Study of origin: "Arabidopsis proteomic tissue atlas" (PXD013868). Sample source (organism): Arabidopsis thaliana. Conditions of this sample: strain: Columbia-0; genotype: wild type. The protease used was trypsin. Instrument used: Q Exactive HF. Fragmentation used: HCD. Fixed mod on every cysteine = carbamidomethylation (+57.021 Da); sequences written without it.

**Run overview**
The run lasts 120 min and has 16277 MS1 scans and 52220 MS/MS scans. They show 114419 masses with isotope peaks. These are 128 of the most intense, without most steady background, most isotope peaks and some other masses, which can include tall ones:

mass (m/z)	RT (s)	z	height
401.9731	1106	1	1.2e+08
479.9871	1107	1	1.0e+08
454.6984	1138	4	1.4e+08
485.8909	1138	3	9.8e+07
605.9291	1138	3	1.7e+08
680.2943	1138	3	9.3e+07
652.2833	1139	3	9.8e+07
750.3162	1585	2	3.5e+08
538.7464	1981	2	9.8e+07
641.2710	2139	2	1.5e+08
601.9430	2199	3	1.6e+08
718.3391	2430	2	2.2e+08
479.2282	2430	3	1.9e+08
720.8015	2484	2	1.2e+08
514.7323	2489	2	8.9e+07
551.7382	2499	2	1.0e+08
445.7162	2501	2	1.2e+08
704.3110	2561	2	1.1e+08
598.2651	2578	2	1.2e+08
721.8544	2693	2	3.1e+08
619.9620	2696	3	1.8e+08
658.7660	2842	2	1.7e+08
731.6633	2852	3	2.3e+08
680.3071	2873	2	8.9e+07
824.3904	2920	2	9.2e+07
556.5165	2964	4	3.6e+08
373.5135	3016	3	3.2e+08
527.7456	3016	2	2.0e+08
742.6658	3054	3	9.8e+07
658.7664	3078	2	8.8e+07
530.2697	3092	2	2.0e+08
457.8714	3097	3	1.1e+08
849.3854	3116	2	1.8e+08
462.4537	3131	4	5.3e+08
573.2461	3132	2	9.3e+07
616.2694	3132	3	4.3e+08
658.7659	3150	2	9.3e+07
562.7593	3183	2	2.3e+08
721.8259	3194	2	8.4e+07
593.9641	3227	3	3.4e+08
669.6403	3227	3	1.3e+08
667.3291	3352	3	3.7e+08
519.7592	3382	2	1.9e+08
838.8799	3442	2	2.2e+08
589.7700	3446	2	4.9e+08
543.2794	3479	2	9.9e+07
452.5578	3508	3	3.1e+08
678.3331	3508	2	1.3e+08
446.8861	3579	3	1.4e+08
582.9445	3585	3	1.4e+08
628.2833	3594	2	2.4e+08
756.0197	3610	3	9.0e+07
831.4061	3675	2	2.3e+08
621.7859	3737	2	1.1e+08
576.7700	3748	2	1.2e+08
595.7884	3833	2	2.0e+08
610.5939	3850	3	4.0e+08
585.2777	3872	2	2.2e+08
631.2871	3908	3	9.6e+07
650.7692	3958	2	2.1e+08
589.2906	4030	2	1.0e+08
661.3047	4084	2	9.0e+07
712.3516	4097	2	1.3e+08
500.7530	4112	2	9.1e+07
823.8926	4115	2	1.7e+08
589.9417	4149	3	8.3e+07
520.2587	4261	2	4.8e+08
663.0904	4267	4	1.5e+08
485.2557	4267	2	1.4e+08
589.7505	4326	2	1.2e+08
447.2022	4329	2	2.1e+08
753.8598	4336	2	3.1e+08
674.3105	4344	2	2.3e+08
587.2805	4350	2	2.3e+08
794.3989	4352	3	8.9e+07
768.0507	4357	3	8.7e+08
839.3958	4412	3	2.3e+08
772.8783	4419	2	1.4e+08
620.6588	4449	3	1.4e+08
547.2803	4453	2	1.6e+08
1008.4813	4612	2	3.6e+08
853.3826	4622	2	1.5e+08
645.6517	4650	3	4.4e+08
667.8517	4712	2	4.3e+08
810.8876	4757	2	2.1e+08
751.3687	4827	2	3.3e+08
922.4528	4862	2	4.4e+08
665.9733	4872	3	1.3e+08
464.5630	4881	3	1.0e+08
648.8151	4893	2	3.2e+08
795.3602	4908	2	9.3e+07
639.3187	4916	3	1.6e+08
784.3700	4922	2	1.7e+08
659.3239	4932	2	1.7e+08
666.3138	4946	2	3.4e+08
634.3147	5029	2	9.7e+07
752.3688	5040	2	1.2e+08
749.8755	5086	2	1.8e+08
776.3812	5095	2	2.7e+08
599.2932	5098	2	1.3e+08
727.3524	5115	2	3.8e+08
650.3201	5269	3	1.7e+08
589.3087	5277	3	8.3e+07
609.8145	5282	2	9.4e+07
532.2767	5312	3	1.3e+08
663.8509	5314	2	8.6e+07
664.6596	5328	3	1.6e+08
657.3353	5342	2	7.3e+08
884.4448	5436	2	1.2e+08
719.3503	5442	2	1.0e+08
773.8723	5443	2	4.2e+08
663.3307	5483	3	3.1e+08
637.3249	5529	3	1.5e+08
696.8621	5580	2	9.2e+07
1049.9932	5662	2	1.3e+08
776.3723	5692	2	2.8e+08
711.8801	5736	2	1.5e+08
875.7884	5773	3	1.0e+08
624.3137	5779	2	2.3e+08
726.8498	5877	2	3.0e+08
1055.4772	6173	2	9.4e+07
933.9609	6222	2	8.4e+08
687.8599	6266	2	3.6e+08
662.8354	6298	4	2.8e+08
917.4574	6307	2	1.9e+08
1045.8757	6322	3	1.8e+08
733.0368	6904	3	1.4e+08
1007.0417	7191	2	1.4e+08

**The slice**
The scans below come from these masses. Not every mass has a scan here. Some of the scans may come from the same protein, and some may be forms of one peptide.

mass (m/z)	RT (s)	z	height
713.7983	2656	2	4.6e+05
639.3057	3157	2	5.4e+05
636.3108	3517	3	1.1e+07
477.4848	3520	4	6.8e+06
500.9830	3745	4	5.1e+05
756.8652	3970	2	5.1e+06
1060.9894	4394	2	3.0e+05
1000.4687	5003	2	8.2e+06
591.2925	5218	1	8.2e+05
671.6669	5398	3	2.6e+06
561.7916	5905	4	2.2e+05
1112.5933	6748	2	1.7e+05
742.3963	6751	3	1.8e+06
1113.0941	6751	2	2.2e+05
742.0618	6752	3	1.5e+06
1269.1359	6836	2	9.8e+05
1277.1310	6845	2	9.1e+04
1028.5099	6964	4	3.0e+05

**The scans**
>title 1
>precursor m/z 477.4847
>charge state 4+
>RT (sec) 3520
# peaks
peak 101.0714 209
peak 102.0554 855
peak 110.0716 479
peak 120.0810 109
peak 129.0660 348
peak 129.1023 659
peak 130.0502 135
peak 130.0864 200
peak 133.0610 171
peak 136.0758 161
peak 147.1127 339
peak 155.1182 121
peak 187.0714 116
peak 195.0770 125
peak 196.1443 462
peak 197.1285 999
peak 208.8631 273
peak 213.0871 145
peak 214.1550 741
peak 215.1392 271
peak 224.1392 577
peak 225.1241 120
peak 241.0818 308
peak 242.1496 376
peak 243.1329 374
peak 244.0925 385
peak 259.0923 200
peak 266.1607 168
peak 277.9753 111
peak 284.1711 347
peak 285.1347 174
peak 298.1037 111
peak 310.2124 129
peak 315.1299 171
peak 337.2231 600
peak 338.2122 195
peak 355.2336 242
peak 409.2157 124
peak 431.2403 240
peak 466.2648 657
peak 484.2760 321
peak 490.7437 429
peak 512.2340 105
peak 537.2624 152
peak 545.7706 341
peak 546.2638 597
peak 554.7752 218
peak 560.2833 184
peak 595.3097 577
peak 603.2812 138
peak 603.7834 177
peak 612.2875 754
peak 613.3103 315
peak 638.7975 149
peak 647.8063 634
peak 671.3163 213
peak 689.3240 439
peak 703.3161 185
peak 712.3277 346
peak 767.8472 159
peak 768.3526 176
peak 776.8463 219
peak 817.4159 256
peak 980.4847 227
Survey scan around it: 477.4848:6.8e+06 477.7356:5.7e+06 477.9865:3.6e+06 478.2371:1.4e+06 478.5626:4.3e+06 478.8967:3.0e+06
Top candidate: QIIEEADQYKEEFHK - almost certain, 99%
Protein: Clathrin light chain 2 (CLC2, O04209)
Peak assignments:
m/z 147.1127: y1
m/z 284.1711: y2
m/z 431.2403: y3
m/z 560.2833: y4
m/z 689.3240: y5
m/z 817.4159: y6
m/z 409.2157: y6 2+
m/z 980.4847: y7
m/z 490.7437: y7 2+
m/z 554.7752: y8 2+
m/z 612.2875: y9 2+
m/z 647.8063: y10 2+
m/z 712.3277: y11 2+
m/z 776.8463: y12 2+
m/z 242.1496: b2
m/z 355.2336: b3
m/z 484.2760: b4
m/z 129.1023: y1-H2O
m/z 130.0864: y1-NH3
m/z 266.1607: y2-H2O
m/z 671.3163: y5-H2O
m/z 545.7706: y8-H2O 2+
m/z 546.2638: y8-NH3 2+
m/z 603.2812: y9-H2O 2+
m/z 638.7975: y10-H2O 2+
m/z 703.3161: y11-H2O 2+
m/z 767.8472: y12-H2O 2+
m/z 224.1392: b2-H2O
m/z 225.1241: b2-NH3
m/z 337.2231: b3-H2O
m/z 466.2648: b4-H2O
m/z 595.3097: b5-H2O
m/z 101.0714: a1
m/z 214.1550: a2
m/z 187.0714: internal AD
m/z 215.1392: internal IE-CO
m/z 241.0818: internal EE-H2O
m/z 243.1329: internal IE
m/z 244.0925: internal DQ
m/z 259.0923: internal EE
m/z 285.1347: internal FH
m/z 315.1299: internal ADQ
m/z 102.0554: imm(E)
m/z 110.0716: imm(H)
m/z 120.0810: imm(F)
m/z 136.0758: imm(Y)
m/z 603.7834: y9-H2O 2+ isotope
m/z 768.3526: y12-H2O 2+ isotope

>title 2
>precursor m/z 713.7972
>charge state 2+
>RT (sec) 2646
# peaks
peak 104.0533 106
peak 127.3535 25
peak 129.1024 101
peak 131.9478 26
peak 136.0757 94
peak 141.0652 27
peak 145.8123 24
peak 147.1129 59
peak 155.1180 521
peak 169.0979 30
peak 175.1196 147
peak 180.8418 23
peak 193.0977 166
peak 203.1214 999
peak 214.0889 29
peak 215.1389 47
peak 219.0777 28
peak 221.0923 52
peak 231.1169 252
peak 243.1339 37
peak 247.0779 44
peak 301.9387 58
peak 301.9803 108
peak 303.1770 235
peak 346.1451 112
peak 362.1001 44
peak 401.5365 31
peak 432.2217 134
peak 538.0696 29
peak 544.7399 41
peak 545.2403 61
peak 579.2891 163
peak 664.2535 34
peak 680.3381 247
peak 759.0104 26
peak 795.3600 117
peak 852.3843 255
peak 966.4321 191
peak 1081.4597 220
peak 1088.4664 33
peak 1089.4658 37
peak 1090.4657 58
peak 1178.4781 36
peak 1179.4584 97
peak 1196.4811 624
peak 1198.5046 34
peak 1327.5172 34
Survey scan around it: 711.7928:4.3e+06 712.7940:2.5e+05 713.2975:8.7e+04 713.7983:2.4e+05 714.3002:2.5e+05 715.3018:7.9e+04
Top candidate: VMDDNGDTFEQR - almost certain, 99%
Protein: hypothetical protein (AT9943_LOCUS10479, A0A7G2EJF0)
Peak assignments:
m/z 175.1196: y1
m/z 303.1770: y2
m/z 432.2217: y3
m/z 579.2891: y4
m/z 680.3381: y5
m/z 795.3600: y6
m/z 852.3843: y7
m/z 966.4321: y8
m/z 1081.4597: y9
m/z 1196.4811: y10
m/z 1327.5172: y11
m/z 231.1169: b2
m/z 346.1451: b3
m/z 1178.4781: y10-H2O
m/z 1179.4584: y10-NH3
m/z 203.1214: a2
m/z 362.1001: internal MDD
m/z 104.0533: imm(M)

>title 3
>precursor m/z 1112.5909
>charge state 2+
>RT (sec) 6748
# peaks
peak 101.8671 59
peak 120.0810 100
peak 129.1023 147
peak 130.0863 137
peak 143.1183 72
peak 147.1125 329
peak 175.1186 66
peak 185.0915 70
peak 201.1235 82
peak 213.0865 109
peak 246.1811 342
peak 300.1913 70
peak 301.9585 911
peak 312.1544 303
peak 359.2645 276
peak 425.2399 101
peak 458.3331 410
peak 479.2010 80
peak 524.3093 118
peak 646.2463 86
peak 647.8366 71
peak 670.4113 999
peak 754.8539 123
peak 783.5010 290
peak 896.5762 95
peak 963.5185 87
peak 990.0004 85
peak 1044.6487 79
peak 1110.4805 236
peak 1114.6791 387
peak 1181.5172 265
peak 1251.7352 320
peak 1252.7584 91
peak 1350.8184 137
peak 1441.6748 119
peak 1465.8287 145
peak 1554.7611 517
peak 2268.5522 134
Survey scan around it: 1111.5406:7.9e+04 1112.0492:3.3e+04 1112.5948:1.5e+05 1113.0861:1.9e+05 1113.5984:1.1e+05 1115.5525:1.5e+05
Top candidate: GIEEGCIDVHAFLLPDVLVK - almost certain, 99%
Protein: Uncharacterized acetyltransferase At3g50280 (At3g50280, Q9SND9)
Peak assignments:
m/z 147.1125: y1
m/z 246.1811: y2
m/z 359.2645: y3
m/z 458.3331: y4
m/z 670.4113: y6
m/z 783.5010: y7
m/z 896.5762: y8
m/z 1114.6791: y10
m/z 1251.7352: y11
m/z 1350.8184: y12
m/z 1465.8287: y13
m/z 646.2463: b6
m/z 1110.4805: b10
m/z 1181.5172: b11
m/z 1441.6748: b13
m/z 1554.7611: b14
m/z 990.0004: b18 2+
m/z 129.1023: y1-H2O
m/z 130.0863: y1-NH3
m/z 143.1183: a2
m/z 185.0915: internal PD-CO
m/z 213.0865: internal PD
m/z 312.1544: internal PDV
m/z 425.2399: internal LPDV
m/z 524.3093: internal PDVLV
m/z 120.0810: imm(F)

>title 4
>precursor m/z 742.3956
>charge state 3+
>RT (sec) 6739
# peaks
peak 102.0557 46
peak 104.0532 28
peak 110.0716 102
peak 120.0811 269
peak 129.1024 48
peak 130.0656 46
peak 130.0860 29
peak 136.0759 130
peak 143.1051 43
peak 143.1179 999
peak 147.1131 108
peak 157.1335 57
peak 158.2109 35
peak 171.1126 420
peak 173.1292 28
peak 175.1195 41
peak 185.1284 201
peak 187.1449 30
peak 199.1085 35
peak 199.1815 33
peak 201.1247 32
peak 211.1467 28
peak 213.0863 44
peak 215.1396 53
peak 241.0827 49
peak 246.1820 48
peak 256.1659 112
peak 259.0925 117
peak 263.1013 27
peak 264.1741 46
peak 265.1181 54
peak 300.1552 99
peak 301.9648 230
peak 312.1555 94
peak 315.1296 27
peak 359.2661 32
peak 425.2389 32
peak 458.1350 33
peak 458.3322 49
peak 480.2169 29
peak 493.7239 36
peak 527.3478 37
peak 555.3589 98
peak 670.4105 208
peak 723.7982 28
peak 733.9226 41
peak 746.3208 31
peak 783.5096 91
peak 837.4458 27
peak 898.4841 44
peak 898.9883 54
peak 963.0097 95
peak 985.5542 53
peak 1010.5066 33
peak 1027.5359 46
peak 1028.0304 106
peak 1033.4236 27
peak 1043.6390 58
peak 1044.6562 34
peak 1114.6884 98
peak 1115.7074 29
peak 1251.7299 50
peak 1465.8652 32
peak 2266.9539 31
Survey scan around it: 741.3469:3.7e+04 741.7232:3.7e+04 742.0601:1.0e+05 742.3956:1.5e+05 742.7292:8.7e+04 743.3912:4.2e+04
Top candidate: GIEEGCIDVHAFLLPDVLVK as its M+1 isotope - almost certain, 99%
Protein: Uncharacterized acetyltransferase At3g50280 (At3g50280, Q9SND9)
Peak assignments:
m/z 147.1131: y1
m/z 246.1820: y2
m/z 359.2661: y3
m/z 458.3322: y4
m/z 670.4105: y6
m/z 783.5096: y7
m/z 1043.6390: y9
m/z 1114.6884: y10
m/z 1251.7299: y11
m/z 1465.8652: y13
m/z 898.4841: y16 2+
m/z 963.0097: y17 2+
m/z 1027.5359: y18 2+
m/z 171.1126: b2
m/z 300.1552: b3
m/z 129.1024: y1-H2O
m/z 130.0860: y1-NH3
m/z 555.3589: y5-H2O
m/z 143.1179: a2
m/z 213.0863: internal PD
m/z 241.0827: internal EE-H2O
m/z 259.0925: internal EE
m/z 312.1555: internal PDV
m/z 425.2389: internal LPDV
m/z 102.0557: imm(E)
m/z 110.0716: imm(H)
m/z 120.0811: imm(F)
m/z 898.9883: y16 2+ isotope
m/z 1028.0304: y18 2+ isotope

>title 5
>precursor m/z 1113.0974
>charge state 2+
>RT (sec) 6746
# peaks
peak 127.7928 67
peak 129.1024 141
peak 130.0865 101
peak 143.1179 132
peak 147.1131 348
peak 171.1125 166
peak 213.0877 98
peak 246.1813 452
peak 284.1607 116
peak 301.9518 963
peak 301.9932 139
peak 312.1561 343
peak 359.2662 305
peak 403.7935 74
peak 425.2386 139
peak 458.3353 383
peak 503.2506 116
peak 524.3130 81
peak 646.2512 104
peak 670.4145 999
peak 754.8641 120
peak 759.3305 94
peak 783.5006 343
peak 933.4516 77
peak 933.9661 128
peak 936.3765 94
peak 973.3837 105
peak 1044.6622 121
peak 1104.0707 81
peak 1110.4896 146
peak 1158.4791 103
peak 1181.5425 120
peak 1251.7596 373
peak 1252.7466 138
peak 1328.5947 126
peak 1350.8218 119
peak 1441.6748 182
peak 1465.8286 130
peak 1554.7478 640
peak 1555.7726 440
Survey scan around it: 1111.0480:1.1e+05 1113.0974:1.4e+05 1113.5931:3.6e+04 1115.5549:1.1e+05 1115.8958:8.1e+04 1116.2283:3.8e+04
Top candidate: GIEEGCIDVHAFLLPDVLVK as its M+1 isotope - almost certain, 99%
Protein: Uncharacterized acetyltransferase At3g50280 (At3g50280, Q9SND9)
Peak assignments:
m/z 147.1131: y1
m/z 246.1813: y2
m/z 359.2662: y3
m/z 458.3353: y4
m/z 670.4145: y6
m/z 783.5006: y7
m/z 1251.7596: y11
m/z 1350.8218: y12
m/z 1465.8286: y13
m/z 171.1125: b2
m/z 646.2512: b6
m/z 759.3305: b7
m/z 1110.4896: b10
m/z 1181.5425: b11
m/z 1328.5947: b12
m/z 1441.6748: b13
m/z 1554.7478: b14
m/z 933.4516: b17 2+
m/z 129.1024: y1-H2O
m/z 130.0865: y1-NH3
m/z 143.1179: a2
m/z 1104.0707: precursor-NH3 2+
m/z 213.0877: internal PD
m/z 312.1561: internal PDV
m/z 425.2386: internal LPDV

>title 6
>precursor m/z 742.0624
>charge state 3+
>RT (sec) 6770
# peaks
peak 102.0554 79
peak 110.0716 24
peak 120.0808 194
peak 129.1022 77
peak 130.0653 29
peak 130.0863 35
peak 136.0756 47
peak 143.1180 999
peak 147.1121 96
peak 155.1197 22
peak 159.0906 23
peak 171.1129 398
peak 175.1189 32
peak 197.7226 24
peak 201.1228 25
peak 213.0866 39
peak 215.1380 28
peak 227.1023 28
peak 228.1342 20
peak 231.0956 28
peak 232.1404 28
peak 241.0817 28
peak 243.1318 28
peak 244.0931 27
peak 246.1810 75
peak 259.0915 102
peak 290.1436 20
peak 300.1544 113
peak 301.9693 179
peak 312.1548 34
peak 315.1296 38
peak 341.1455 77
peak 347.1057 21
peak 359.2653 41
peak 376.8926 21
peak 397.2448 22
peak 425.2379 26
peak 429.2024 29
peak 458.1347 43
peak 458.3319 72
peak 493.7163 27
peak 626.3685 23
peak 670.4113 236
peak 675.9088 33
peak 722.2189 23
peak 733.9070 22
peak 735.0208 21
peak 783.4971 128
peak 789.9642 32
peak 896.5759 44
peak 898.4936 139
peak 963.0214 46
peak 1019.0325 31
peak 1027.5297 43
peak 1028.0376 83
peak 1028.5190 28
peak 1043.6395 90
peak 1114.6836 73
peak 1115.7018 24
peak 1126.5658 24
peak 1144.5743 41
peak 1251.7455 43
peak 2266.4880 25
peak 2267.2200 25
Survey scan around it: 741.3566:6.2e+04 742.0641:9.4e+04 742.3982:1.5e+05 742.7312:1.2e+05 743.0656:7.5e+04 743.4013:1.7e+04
Same neutral mass as scan 3, at another charge and at about the same time. The peaks in common include that scan's y2, y3, y4, y6, y7, y8, y10 and y11.
Top candidate: GIEEGCIDVHAFLLPDVLVK - almost certain, 99%
Protein: Uncharacterized acetyltransferase At3g50280 (At3g50280, Q9SND9)
Peak assignments:
m/z 147.1121: y1
m/z 246.1810: y2
m/z 359.2653: y3
m/z 458.3319: y4
m/z 670.4113: y6
m/z 783.4971: y7
m/z 896.5759: y8
m/z 1043.6395: y9
m/z 1114.6836: y10
m/z 1251.7455: y11
m/z 626.3685: y11 2+
m/z 675.9088: y12 2+
m/z 789.9642: y14 2+
m/z 898.4936: y16 2+
m/z 963.0214: y17 2+
m/z 1027.5297: y18 2+
m/z 171.1129: b2
m/z 300.1544: b3
m/z 429.2024: b4
m/z 129.1022: y1-H2O
m/z 130.0863: y1-NH3
m/z 1019.0325: y18-NH3 2+
m/z 143.1180: a2
m/z 213.0866: internal PD
m/z 215.1380: internal IE-CO
m/z 231.0956: internal EE-CO
m/z 241.0817: internal EE-H2O
m/z 243.1318: internal IE
m/z 259.0915: internal EE
m/z 312.1548: internal PDV
m/z 425.2379: internal LPDV
m/z 102.0554: imm(E)
m/z 110.0716: imm(H)
m/z 120.0808: imm(F)
m/z 1028.0376: y18 2+ isotope

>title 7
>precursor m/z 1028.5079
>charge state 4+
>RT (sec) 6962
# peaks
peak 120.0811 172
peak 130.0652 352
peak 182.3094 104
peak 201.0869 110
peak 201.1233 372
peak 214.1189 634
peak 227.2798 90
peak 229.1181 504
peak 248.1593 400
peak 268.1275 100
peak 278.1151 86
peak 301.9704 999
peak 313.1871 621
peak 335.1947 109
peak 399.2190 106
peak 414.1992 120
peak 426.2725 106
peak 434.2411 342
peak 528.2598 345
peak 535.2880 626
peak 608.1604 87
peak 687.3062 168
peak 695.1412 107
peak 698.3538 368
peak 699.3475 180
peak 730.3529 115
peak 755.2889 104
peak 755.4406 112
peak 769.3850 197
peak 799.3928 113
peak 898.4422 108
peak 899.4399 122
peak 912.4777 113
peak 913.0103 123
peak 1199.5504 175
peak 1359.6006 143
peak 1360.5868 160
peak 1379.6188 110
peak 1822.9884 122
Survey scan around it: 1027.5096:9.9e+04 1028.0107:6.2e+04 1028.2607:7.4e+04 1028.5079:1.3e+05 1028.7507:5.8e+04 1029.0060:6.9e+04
Top candidate: EVVEAMATLNEKPLILALSNPTSQAECTAEEAYTWTK as its M+2 isotope - about even, 60%; or EVVEAMATLNEKPLILALSN(+0.98)PTSQAECTAEEAYTWTK as its M+1 isotope - less likely, 20%; or EVVEAMATLN(+0.98)EKPLILALSNPTSQAECTAEEAYTWTK as its M+1 isotope - less likely, 5%
A deamidated peptide is hard to tell from a heavier isotope of the unmodified one.
Protein: NADP-dependent malic enzyme 3 (NADP-ME3, Q9XGZ0)
Peak assignments (best match):
m/z 248.1593: y2
m/z 434.2411: y3
m/z 535.2880: y4
m/z 698.3538: y5
m/z 769.3850: y6
m/z 898.4422: y7
m/z 1199.5504: y10
m/z 1359.6006: y11
m/z 229.1181: b2
m/z 528.2598: b5
m/z 730.3529: b7
m/z 1822.9884: b17
m/z 201.1233: a2
m/z 201.0869: internal EA
m/z 414.1992: internal PTSQ
m/z 899.4399: y7 isotope

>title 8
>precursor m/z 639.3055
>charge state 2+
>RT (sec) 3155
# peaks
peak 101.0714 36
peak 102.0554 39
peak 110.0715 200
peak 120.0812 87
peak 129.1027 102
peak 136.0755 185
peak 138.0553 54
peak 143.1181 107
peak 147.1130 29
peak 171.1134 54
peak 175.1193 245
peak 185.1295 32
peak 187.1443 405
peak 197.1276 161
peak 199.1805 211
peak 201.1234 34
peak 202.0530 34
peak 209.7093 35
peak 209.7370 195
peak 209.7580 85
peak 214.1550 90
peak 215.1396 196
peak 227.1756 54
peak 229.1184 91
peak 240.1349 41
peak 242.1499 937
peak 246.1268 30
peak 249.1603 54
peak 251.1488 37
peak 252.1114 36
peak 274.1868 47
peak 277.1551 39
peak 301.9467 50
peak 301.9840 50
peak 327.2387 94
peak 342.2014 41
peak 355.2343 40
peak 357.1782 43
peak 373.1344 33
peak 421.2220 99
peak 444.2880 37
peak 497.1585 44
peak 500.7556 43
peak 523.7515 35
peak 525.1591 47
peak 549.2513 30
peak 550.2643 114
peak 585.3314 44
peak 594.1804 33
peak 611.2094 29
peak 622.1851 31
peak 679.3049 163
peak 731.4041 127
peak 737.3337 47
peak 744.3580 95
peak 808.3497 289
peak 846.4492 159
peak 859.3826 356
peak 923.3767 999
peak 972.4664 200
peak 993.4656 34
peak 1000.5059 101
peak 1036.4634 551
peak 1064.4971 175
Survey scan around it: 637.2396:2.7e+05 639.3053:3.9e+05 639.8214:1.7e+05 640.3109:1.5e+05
Top candidate: GAIIDEEEM(+15.99)VR - almost certain, 99%
Protein: Glycerate dehydrogenase (At2g45630, A0A654FCS2)
Peak assignments:
m/z 175.1193: y1
m/z 274.1868: y2
m/z 421.2220: y3
m/z 550.2643: y4
m/z 679.3049: y5
m/z 808.3497: y6
m/z 923.3767: y7
m/z 1036.4634: y8
m/z 242.1499: b3
m/z 355.2343: b4
m/z 859.3826: y7-CH4SO
m/z 972.4664: y8-CH4SO
m/z 101.0714: a2
m/z 214.1550: a3
m/z 327.2387: a4
m/z 185.1295: internal AI
m/z 199.1805: internal II-CO
m/z 201.1234: internal ID-CO
m/z 227.1756: internal II
m/z 229.1184: internal ID
m/z 342.2014: internal IID
m/z 102.0554: imm(E)

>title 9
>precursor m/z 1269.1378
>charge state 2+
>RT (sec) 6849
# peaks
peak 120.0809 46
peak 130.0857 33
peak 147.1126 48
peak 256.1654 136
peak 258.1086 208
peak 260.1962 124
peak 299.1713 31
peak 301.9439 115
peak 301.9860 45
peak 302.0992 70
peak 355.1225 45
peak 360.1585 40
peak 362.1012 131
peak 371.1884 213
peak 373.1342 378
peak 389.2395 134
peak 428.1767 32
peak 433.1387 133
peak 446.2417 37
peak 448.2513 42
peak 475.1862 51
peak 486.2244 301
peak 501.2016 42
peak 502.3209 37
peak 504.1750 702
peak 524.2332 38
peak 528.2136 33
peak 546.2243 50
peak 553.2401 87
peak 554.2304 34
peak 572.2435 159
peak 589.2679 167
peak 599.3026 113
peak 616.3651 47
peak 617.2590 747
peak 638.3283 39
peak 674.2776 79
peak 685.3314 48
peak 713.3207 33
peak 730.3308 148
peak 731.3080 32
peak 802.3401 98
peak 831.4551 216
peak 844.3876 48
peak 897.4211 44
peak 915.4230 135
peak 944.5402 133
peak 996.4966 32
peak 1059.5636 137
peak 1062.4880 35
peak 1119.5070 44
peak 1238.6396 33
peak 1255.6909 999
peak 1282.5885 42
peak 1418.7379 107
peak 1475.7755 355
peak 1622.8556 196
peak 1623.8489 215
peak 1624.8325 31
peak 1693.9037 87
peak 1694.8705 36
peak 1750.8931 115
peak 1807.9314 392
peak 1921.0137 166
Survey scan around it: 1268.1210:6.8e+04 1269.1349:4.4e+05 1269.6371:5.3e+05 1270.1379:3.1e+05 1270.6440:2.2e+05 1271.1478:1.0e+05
Top candidate: MDDAAIIGGAFGYPVDITNNIELK - almost certain, 99%
Protein: Probable plastid-lipid-associated protein 12, chloroplastic (PAP12, Q8LAP6)
Peak assignments:
m/z 147.1126: y1
m/z 260.1962: y2
m/z 389.2395: y3
m/z 502.3209: y4
m/z 616.3651: y5
m/z 831.4551: y7
m/z 944.5402: y8
m/z 1059.5636: y9
m/z 1255.6909: y11
m/z 1418.7379: y12
m/z 1475.7755: y13
m/z 1622.8556: y14
m/z 1693.9037: y15
m/z 1750.8931: y16
m/z 1807.9314: y17
m/z 1921.0137: y18
m/z 362.1012: b3
m/z 433.1387: b4
m/z 504.1750: b5
m/z 617.2590: b6
m/z 730.3308: b7
m/z 844.3876: b9
m/z 915.4230: b10
m/z 1062.4880: b11
m/z 1119.5070: b12
m/z 1282.5885: b13
m/z 130.0857: y1-NH3
m/z 897.4211: b10-H2O
m/z 589.2679: a6
m/z 256.1654: internal AAI
m/z 258.1086: internal DAA
m/z 299.1713: internal IGGA
m/z 302.0992: internal DDA
m/z 373.1342: internal DDAA
m/z 120.0809: imm(F)
m/z 1623.8489: y14 isotope

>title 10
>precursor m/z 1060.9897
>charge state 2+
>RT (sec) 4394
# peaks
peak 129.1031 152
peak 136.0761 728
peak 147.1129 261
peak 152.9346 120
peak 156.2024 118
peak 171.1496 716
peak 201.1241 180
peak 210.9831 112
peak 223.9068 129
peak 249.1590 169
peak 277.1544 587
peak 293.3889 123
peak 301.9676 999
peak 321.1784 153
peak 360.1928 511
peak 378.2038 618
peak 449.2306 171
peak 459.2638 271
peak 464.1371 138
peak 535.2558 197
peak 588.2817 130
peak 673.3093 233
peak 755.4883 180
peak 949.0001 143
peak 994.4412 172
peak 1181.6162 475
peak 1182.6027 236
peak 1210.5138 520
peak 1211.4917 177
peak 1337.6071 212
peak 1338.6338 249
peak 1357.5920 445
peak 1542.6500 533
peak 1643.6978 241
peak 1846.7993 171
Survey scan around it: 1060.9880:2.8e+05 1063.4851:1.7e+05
Top candidate: not identified

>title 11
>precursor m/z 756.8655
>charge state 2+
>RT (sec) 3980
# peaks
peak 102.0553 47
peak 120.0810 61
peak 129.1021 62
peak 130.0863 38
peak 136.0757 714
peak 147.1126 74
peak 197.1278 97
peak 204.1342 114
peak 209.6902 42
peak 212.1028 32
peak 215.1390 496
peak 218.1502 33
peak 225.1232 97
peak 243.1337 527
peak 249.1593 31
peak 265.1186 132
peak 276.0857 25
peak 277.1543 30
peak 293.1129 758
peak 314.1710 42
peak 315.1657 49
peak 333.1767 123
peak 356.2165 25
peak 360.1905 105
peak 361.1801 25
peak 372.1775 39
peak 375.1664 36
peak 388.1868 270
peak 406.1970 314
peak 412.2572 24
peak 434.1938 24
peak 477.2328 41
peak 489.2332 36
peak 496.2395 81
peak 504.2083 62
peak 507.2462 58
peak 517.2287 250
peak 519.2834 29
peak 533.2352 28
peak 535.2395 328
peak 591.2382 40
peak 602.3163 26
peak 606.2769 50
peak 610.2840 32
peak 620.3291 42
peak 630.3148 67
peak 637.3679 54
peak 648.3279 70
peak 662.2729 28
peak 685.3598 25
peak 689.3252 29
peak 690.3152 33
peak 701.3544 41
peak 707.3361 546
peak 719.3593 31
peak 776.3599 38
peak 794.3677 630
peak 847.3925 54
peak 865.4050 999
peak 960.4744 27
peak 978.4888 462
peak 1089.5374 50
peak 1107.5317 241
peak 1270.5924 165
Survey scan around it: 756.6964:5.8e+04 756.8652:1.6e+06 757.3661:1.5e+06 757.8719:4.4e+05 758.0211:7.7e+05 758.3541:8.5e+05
Top candidate: ELYEIASPNYEGK - almost certain, 99%
Protein: hypothetical protein (AT9943_LOCUS21320, A0A7G2FDK0)
Peak assignments:
m/z 147.1126: y1
m/z 204.1342: y2
m/z 333.1767: y3
m/z 496.2395: y4
m/z 610.2840: y5
m/z 707.3361: y6
m/z 794.3677: y7
m/z 865.4050: y8
m/z 978.4888: y9
m/z 1107.5317: y10
m/z 1270.5924: y11
m/z 243.1337: b2
m/z 406.1970: b3
m/z 535.2395: b4
m/z 648.3279: b5
m/z 719.3593: b6
m/z 129.1021: y1-H2O
m/z 130.0863: y1-NH3
m/z 315.1657: y3-H2O
m/z 689.3252: y6-H2O
m/z 690.3152: y6-NH3
m/z 776.3599: y7-H2O
m/z 847.3925: y8-H2O
m/z 960.4744: y9-H2O
m/z 225.1232: b2-H2O
m/z 388.1868: b3-H2O
m/z 517.2287: b4-H2O
m/z 630.3148: b5-H2O
m/z 701.3544: b6-H2O
m/z 102.0553: a1
m/z 215.1390: a2
m/z 507.2462: a4
m/z 620.3291: a5
m/z 212.1028: internal PN
m/z 249.1593: internal LY-CO
m/z 265.1186: internal YE-CO
m/z 277.1543: internal LY
m/z 293.1129: internal YE
m/z 314.1710: internal EIA
m/z 375.1664: internal PNY
m/z 477.2328: internal YEIA
m/z 504.2083: internal PNYE
m/z 519.2834: internal LYEI
m/z 136.0757: imm(Y)

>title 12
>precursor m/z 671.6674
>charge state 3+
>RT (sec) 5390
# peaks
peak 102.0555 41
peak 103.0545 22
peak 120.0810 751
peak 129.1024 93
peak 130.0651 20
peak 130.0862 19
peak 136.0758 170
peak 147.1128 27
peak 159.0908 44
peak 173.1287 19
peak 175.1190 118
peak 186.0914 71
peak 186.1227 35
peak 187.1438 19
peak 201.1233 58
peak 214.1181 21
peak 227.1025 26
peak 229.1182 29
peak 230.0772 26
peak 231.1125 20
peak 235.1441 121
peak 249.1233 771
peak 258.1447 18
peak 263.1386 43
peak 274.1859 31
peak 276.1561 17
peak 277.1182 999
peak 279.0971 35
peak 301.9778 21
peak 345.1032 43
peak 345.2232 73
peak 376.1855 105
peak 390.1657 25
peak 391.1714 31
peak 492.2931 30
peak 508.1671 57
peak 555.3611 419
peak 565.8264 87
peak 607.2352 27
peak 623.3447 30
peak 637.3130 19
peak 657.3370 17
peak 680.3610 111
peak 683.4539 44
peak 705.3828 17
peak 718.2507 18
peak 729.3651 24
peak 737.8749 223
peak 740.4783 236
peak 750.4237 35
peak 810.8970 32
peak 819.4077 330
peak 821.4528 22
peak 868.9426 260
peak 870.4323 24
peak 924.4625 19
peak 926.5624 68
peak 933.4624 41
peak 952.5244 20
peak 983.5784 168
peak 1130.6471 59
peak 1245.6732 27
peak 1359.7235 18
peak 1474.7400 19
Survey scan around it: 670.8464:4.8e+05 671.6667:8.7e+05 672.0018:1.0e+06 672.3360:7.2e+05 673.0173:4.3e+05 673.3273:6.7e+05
Top candidate: FEVYDNDFGWGKPIAVR - almost certain, 99%
Protein: Uncharacterized acetyltransferase At3g50280 (At3g50280, Q9SND9)
Peak assignments:
m/z 175.1190: y1
m/z 274.1859: y2
m/z 345.2232: y3
m/z 555.3611: y5
m/z 683.4539: y6
m/z 740.4783: y7
m/z 926.5624: y8
m/z 983.5784: y9
m/z 492.2931: y9 2+
m/z 1130.6471: y10
m/z 565.8264: y10 2+
m/z 1245.6732: y11
m/z 623.3447: y11 2+
m/z 1359.7235: y12
m/z 680.3610: y12 2+
m/z 1474.7400: y13
m/z 737.8749: y13 2+
m/z 819.4077: y14 2+
m/z 868.9426: y15 2+
m/z 933.4624: y16 2+
m/z 277.1182: b2
m/z 376.1855: b3
m/z 729.3651: y13-NH3 2+
m/z 810.8970: y14-NH3 2+
m/z 924.4625: y16-H2O 2+
m/z 249.1233: a2
m/z 186.1227: internal GK
m/z 201.1233: internal EV-CO
m/z 229.1182: internal EV
m/z 230.0772: internal DN
m/z 235.1441: internal VY-CO
m/z 263.1386: internal VY
m/z 279.0971: internal YD
m/z 345.1032: internal DND
m/z 508.1671: internal YDND
m/z 102.0555: imm(E)
m/z 120.0810: imm(F)
m/z 136.0758: imm(Y)
m/z 159.0908: imm(W)

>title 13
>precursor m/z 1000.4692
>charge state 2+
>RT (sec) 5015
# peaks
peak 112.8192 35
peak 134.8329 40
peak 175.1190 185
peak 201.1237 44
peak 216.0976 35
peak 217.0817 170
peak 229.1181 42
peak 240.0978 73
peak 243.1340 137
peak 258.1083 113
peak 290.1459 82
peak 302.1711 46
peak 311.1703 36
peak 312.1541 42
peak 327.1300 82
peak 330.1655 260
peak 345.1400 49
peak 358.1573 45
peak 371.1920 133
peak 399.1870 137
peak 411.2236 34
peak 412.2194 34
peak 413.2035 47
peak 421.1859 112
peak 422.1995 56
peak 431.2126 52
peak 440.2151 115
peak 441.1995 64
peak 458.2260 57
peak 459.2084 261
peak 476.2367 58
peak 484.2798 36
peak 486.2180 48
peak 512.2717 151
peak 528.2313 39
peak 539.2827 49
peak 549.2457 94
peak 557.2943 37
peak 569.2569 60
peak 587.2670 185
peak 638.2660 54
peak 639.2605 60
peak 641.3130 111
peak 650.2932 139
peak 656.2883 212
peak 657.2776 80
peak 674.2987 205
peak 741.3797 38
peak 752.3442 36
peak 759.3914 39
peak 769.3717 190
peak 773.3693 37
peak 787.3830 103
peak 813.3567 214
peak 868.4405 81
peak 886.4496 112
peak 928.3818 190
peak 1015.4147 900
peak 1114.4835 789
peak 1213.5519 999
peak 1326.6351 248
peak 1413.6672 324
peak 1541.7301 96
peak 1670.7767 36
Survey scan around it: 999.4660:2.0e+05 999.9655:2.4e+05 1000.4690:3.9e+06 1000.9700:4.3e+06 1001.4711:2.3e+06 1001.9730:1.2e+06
Top candidate: TDIEQSIVVSDYTQMDR - almost certain, 99%
Protein: T-complex protein 1 subunit delta (CCT4, Q9LV21)
Peak assignments:
m/z 175.1190: y1
m/z 290.1459: y2
m/z 421.1859: y3
m/z 549.2457: y4
m/z 650.2932: y5
m/z 813.3567: y6
m/z 928.3818: y7
m/z 1015.4147: y8
m/z 1114.4835: y9
m/z 1213.5519: y10
m/z 1326.6351: y11
m/z 1413.6672: y12
m/z 1541.7301: y13
m/z 1670.7767: y14
m/z 217.0817: b2
m/z 330.1655: b3
m/z 459.2084: b4
m/z 587.2670: b5
m/z 674.2987: b6
m/z 787.3830: b7
m/z 886.4496: b8
m/z 312.1541: b3-H2O
m/z 441.1995: b4-H2O
m/z 569.2569: b5-H2O
m/z 656.2883: b6-H2O
m/z 657.2776: b6-NH3
m/z 769.3717: b7-H2O
m/z 868.4405: b8-H2O
m/z 302.1711: a3
m/z 431.2126: a4
m/z 759.3914: a7
m/z 201.1237: internal SI
m/z 216.0976: internal QS
m/z 229.1181: internal DI
m/z 240.0978: internal EQ-H2O
m/z 243.1340: internal IE
m/z 258.1083: internal EQ
m/z 327.1300: internal EQS-H2O
m/z 345.1400: internal EQS
m/z 371.1920: internal IEQ
m/z 458.2260: internal IEQS
m/z 486.2180: internal DIEQ

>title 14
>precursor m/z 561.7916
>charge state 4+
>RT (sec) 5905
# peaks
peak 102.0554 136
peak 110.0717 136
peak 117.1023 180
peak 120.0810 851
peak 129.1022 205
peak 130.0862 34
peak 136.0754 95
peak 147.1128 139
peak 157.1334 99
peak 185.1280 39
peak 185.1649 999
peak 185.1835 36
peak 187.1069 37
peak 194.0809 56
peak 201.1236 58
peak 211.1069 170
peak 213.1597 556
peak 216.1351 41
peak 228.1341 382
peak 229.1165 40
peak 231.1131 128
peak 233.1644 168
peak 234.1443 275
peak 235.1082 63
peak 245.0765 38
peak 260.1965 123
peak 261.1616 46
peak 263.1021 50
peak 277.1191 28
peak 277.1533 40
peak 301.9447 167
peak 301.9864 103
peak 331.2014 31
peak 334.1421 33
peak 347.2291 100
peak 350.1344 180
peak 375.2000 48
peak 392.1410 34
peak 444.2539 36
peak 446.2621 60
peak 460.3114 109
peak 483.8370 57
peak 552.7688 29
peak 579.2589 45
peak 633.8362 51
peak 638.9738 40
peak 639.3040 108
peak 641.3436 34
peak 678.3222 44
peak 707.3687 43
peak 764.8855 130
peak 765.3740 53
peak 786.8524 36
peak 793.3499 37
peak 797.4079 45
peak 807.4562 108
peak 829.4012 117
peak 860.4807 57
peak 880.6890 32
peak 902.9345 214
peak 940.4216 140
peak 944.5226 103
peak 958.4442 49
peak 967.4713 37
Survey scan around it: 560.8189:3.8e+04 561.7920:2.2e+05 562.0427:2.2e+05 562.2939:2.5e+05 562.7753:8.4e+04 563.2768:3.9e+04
Top candidate: VLVQFEDFANHHAFELLSK - almost certain, 99%
Protein: NADP-dependent malic enzyme 3 (NADP-ME3, Q9XGZ0)
Peak assignments:
m/z 147.1128: y1
m/z 234.1443: y2
m/z 347.2291: y3
m/z 460.3114: y4
m/z 807.4562: y7
m/z 944.5226: y8
m/z 633.8362: y11 2+
m/z 707.3687: y12 2+
m/z 764.8855: y13 2+
m/z 829.4012: y14 2+
m/z 902.9345: y15 2+
m/z 213.1597: b2
m/z 129.1022: y1-H2O
m/z 130.0862: y1-NH3
m/z 216.1351: y2-H2O
m/z 958.4442: y16-NH3 2+
m/z 185.1649: a2
m/z 201.1236: internal LS
m/z 228.1341: internal VQ
m/z 235.1082: internal DF-CO
m/z 245.0765: internal ED
m/z 263.1021: internal DF
m/z 277.1191: internal FE
m/z 334.1421: internal DFA
m/z 375.2000: internal VQF
m/z 102.0554: imm(E)
m/z 110.0717: imm(H)
m/z 120.0810: imm(F)

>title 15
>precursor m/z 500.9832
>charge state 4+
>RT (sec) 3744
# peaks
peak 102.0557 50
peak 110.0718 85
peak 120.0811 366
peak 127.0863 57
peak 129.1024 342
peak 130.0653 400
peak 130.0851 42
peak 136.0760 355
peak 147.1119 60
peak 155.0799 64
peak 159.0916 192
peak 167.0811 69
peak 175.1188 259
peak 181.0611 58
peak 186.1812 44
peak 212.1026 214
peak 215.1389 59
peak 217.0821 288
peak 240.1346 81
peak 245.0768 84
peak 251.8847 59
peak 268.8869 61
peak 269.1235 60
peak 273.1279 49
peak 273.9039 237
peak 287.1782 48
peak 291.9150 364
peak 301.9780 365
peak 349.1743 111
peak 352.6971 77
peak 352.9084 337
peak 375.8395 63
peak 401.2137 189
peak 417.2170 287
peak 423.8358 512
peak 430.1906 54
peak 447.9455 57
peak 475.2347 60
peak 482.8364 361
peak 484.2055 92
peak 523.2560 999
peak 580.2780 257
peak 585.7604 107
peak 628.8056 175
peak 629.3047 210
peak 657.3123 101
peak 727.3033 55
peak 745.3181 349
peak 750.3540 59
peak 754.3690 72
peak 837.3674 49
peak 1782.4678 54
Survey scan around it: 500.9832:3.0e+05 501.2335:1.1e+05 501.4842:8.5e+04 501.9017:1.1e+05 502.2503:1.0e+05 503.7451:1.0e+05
Top candidate: DEKEWGPNPDEFRPER - almost certain, 99%
Protein: Cytochrome P450 83A1 (CYP83A1, P48421)
Peak assignments:
m/z 175.1188: y1
m/z 401.2137: y3
m/z 352.6971: y5 2+
m/z 417.2170: y6 2+
m/z 523.2560: y8 2+
m/z 349.1743: y8 3+
m/z 580.2780: y9 2+
m/z 628.8056: y10 2+
m/z 657.3123: y11 2+
m/z 750.3540: y12 2+
m/z 629.3047: y15 3+
m/z 245.0768: b2
m/z 745.3181: b6
m/z 484.2055: b4-H2O
m/z 727.3033: b6-H2O
m/z 217.0821: a2
m/z 127.0863: internal GP-CO
m/z 155.0799: internal GP
m/z 212.1026: internal PN
m/z 269.1235: internal GPN
m/z 102.0557: imm(E)
m/z 120.0811: imm(F)
m/z 159.0916: imm(W)

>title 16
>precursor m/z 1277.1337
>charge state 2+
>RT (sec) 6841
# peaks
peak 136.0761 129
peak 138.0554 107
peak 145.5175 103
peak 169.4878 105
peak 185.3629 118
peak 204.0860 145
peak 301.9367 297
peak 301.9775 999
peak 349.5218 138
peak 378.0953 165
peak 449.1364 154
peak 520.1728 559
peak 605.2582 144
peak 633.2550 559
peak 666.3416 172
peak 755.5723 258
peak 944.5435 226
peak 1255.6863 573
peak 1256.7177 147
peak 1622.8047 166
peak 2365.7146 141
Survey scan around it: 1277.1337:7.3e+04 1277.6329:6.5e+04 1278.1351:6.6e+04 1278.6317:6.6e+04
Relative to scan 9, the neutral mass is about 15.99 Da heavier. Recurring here: that scan's y8 and y11. Shifted by that mass: scan 9's b3 to 378.0953, b4 to 449.1364, b5 to 520.1728, b6 to 633.2550.
Top candidate: M(+15.99)DDAAIIGGAFGYPVDITNNIELK - highly likely, 90%
Protein: Probable plastid-lipid-associated protein 12, chloroplastic (PAP12, Q8LAP6)
Peak assignments:
m/z 944.5435: y8
m/z 1255.6863: y11
m/z 378.0953: b3
m/z 449.1364: b4
m/z 520.1728: b5
m/z 633.2550: b6
m/z 605.2582: a6
m/z 136.0761: imm(Y)

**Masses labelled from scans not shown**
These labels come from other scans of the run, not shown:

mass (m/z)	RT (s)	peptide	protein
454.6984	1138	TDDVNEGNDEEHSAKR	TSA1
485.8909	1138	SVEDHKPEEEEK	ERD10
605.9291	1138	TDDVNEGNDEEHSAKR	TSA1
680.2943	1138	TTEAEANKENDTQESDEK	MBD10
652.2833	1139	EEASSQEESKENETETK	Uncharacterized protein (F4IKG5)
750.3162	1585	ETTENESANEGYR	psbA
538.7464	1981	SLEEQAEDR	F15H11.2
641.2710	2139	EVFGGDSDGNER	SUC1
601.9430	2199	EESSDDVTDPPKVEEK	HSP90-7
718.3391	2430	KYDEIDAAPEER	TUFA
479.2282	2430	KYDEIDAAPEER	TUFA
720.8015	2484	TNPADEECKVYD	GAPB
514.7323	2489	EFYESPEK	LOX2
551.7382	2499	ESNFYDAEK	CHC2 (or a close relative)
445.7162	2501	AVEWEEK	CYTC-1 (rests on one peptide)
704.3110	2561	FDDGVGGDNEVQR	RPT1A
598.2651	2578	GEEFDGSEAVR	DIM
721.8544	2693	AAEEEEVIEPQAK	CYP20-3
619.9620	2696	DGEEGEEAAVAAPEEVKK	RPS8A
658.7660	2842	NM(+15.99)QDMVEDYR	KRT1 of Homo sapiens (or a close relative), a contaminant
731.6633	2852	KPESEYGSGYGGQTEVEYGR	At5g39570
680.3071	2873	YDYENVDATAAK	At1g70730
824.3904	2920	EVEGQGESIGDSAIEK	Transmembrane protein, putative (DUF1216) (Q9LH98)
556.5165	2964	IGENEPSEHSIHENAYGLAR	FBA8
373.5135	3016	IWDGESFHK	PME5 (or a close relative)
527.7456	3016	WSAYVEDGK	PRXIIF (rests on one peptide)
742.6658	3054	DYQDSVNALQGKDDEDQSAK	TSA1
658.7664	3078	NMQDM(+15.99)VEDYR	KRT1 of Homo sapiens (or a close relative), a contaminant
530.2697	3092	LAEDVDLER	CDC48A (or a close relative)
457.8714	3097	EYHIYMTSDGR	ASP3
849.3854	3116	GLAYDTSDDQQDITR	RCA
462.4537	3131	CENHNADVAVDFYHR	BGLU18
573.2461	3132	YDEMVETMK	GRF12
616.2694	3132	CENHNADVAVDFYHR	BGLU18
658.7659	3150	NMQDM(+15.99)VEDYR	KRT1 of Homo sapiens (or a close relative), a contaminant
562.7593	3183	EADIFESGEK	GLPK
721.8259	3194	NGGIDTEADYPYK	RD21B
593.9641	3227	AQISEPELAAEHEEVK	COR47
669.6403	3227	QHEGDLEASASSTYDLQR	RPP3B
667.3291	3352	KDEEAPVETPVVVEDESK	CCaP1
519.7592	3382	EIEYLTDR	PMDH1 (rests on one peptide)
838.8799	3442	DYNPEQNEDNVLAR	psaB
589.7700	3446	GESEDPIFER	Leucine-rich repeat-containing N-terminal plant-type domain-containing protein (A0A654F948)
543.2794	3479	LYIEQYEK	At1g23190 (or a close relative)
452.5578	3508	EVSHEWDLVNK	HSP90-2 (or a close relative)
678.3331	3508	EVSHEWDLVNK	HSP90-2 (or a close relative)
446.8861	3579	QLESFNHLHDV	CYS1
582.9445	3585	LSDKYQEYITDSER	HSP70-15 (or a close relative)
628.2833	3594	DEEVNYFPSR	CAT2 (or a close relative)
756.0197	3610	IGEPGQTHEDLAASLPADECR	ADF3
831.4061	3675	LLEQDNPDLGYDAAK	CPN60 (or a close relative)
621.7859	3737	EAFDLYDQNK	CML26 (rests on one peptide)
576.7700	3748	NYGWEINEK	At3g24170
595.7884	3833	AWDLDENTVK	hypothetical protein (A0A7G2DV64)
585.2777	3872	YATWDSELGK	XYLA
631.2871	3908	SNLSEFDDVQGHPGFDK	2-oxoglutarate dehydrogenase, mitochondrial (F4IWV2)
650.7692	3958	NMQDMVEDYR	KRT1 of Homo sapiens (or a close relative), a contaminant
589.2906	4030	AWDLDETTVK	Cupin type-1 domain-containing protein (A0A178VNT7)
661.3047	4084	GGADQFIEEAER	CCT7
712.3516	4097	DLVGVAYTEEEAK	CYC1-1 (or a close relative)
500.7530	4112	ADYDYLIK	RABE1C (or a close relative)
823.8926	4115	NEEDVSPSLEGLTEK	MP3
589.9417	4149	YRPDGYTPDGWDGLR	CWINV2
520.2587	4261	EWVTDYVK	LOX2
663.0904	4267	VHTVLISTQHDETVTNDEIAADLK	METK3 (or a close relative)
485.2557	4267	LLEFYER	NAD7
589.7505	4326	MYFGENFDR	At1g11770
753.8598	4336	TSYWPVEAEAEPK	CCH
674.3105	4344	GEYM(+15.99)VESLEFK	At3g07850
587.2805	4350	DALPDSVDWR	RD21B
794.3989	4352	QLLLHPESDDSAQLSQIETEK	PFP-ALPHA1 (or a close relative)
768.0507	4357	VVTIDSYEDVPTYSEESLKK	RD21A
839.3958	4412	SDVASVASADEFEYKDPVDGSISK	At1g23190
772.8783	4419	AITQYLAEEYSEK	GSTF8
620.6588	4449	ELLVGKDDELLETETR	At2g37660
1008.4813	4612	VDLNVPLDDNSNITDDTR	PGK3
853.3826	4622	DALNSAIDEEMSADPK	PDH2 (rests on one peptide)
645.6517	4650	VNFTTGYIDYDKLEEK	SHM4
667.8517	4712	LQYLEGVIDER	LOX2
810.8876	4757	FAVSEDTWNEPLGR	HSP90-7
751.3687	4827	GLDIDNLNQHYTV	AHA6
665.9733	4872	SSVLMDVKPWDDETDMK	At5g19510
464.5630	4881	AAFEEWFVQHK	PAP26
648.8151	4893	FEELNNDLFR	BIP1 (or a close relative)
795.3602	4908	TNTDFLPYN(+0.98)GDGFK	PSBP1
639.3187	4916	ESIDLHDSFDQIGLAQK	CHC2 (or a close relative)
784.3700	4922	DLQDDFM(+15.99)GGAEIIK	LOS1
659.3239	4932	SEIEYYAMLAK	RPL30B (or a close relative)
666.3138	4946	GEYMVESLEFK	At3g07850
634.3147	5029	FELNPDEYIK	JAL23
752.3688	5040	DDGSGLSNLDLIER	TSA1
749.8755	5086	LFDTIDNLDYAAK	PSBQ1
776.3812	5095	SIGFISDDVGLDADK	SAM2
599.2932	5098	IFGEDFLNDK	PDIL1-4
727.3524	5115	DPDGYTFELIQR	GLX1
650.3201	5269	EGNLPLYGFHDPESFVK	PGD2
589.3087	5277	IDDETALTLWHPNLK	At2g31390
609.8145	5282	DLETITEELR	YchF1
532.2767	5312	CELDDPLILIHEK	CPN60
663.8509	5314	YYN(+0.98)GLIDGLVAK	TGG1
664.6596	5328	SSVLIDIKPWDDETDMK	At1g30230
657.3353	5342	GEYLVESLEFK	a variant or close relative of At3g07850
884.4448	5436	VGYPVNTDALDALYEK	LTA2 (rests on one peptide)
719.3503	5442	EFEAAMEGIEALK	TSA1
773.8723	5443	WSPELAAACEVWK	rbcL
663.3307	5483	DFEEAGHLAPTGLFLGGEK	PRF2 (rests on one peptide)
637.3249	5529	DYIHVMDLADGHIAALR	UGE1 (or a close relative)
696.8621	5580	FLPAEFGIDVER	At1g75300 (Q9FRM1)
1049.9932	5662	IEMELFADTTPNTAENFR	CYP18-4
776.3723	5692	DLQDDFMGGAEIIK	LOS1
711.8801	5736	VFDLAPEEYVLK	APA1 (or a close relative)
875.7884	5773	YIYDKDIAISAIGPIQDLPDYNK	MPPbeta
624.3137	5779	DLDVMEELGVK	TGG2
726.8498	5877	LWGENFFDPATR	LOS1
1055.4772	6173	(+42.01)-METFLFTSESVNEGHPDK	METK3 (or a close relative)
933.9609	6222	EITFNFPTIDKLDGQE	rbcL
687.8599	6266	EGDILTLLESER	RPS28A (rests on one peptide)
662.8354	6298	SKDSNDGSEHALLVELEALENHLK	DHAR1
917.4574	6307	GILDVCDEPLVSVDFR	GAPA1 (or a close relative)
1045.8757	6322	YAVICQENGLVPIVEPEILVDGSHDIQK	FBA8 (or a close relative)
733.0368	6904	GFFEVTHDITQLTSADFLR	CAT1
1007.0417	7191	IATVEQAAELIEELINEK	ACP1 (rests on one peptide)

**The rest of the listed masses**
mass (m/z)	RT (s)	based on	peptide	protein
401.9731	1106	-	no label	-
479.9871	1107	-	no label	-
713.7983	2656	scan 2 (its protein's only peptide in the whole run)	VMDDNGDTFEQR	hypothetical protein (A0A7G2EJF0) (rests on one peptide)
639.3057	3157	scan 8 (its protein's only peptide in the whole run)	GAIIDEEEM(+15.99)VR	Glycerate dehydrogenase (A0A654FCS2) (rests on one peptide)
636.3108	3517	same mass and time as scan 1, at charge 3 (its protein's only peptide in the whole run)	QIIEEADQYKEEFHK	CLC2 (rests on one peptide)
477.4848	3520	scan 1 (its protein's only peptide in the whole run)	QIIEEADQYKEEFHK	CLC2 (rests on one peptide)
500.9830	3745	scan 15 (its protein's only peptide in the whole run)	DEKEWGPNPDEFRPER	CYP83A1 (rests on one peptide)
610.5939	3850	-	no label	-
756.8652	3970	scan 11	ELYEIASPNYEGK	hypothetical protein (A0A7G2FDK0)
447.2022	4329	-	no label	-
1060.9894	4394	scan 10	no label	-
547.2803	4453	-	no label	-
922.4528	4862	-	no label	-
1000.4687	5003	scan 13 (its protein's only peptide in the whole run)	TDIEQSIVVSDYTQMDR	CCT4 (rests on one peptide)
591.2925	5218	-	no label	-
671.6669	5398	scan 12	FEVYDNDFGWGKPIAVR	At3g50280
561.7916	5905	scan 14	VLVQFEDFANHHAFELLSK	NADP-ME3
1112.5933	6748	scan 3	GIEEGCIDVHAFLLPDVLVK	At3g50280
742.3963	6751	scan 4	GIEEGCIDVHAFLLPDVLVK as its M+1 isotope	At3g50280
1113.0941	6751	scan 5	GIEEGCIDVHAFLLPDVLVK as its M+1 isotope	At3g50280
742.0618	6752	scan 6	GIEEGCIDVHAFLLPDVLVK	At3g50280
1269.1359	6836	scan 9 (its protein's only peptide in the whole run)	MDDAAIIGGAFGYPVDITNNIELK	PAP12 (rests on one peptide)
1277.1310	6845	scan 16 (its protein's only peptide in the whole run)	M(+15.99)DDAAIIGGAFGYPVDITNNIELK	PAP12 (rests on one peptide)
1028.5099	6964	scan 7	EVVEAMATLNEKPLILALSNPTSQAECTAEEAYTWTK as its M+2 isotope (uncertain)	NADP-ME3

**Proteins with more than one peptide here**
- Scans 3, 4, 5, 6 and 12: 2 peptides of Uncharacterized acetyltransferase At3g50280 (At3g50280, Q9SND9). These scans cover residues 380-396 and 412-431 of its 443 residues.
- Scans 7 and 14: 2 peptides of NADP-dependent malic enzyme 3 (NADP-ME3, Q9XGZ0). These scans cover residues 274-292 and 425-461 of its 588 residues.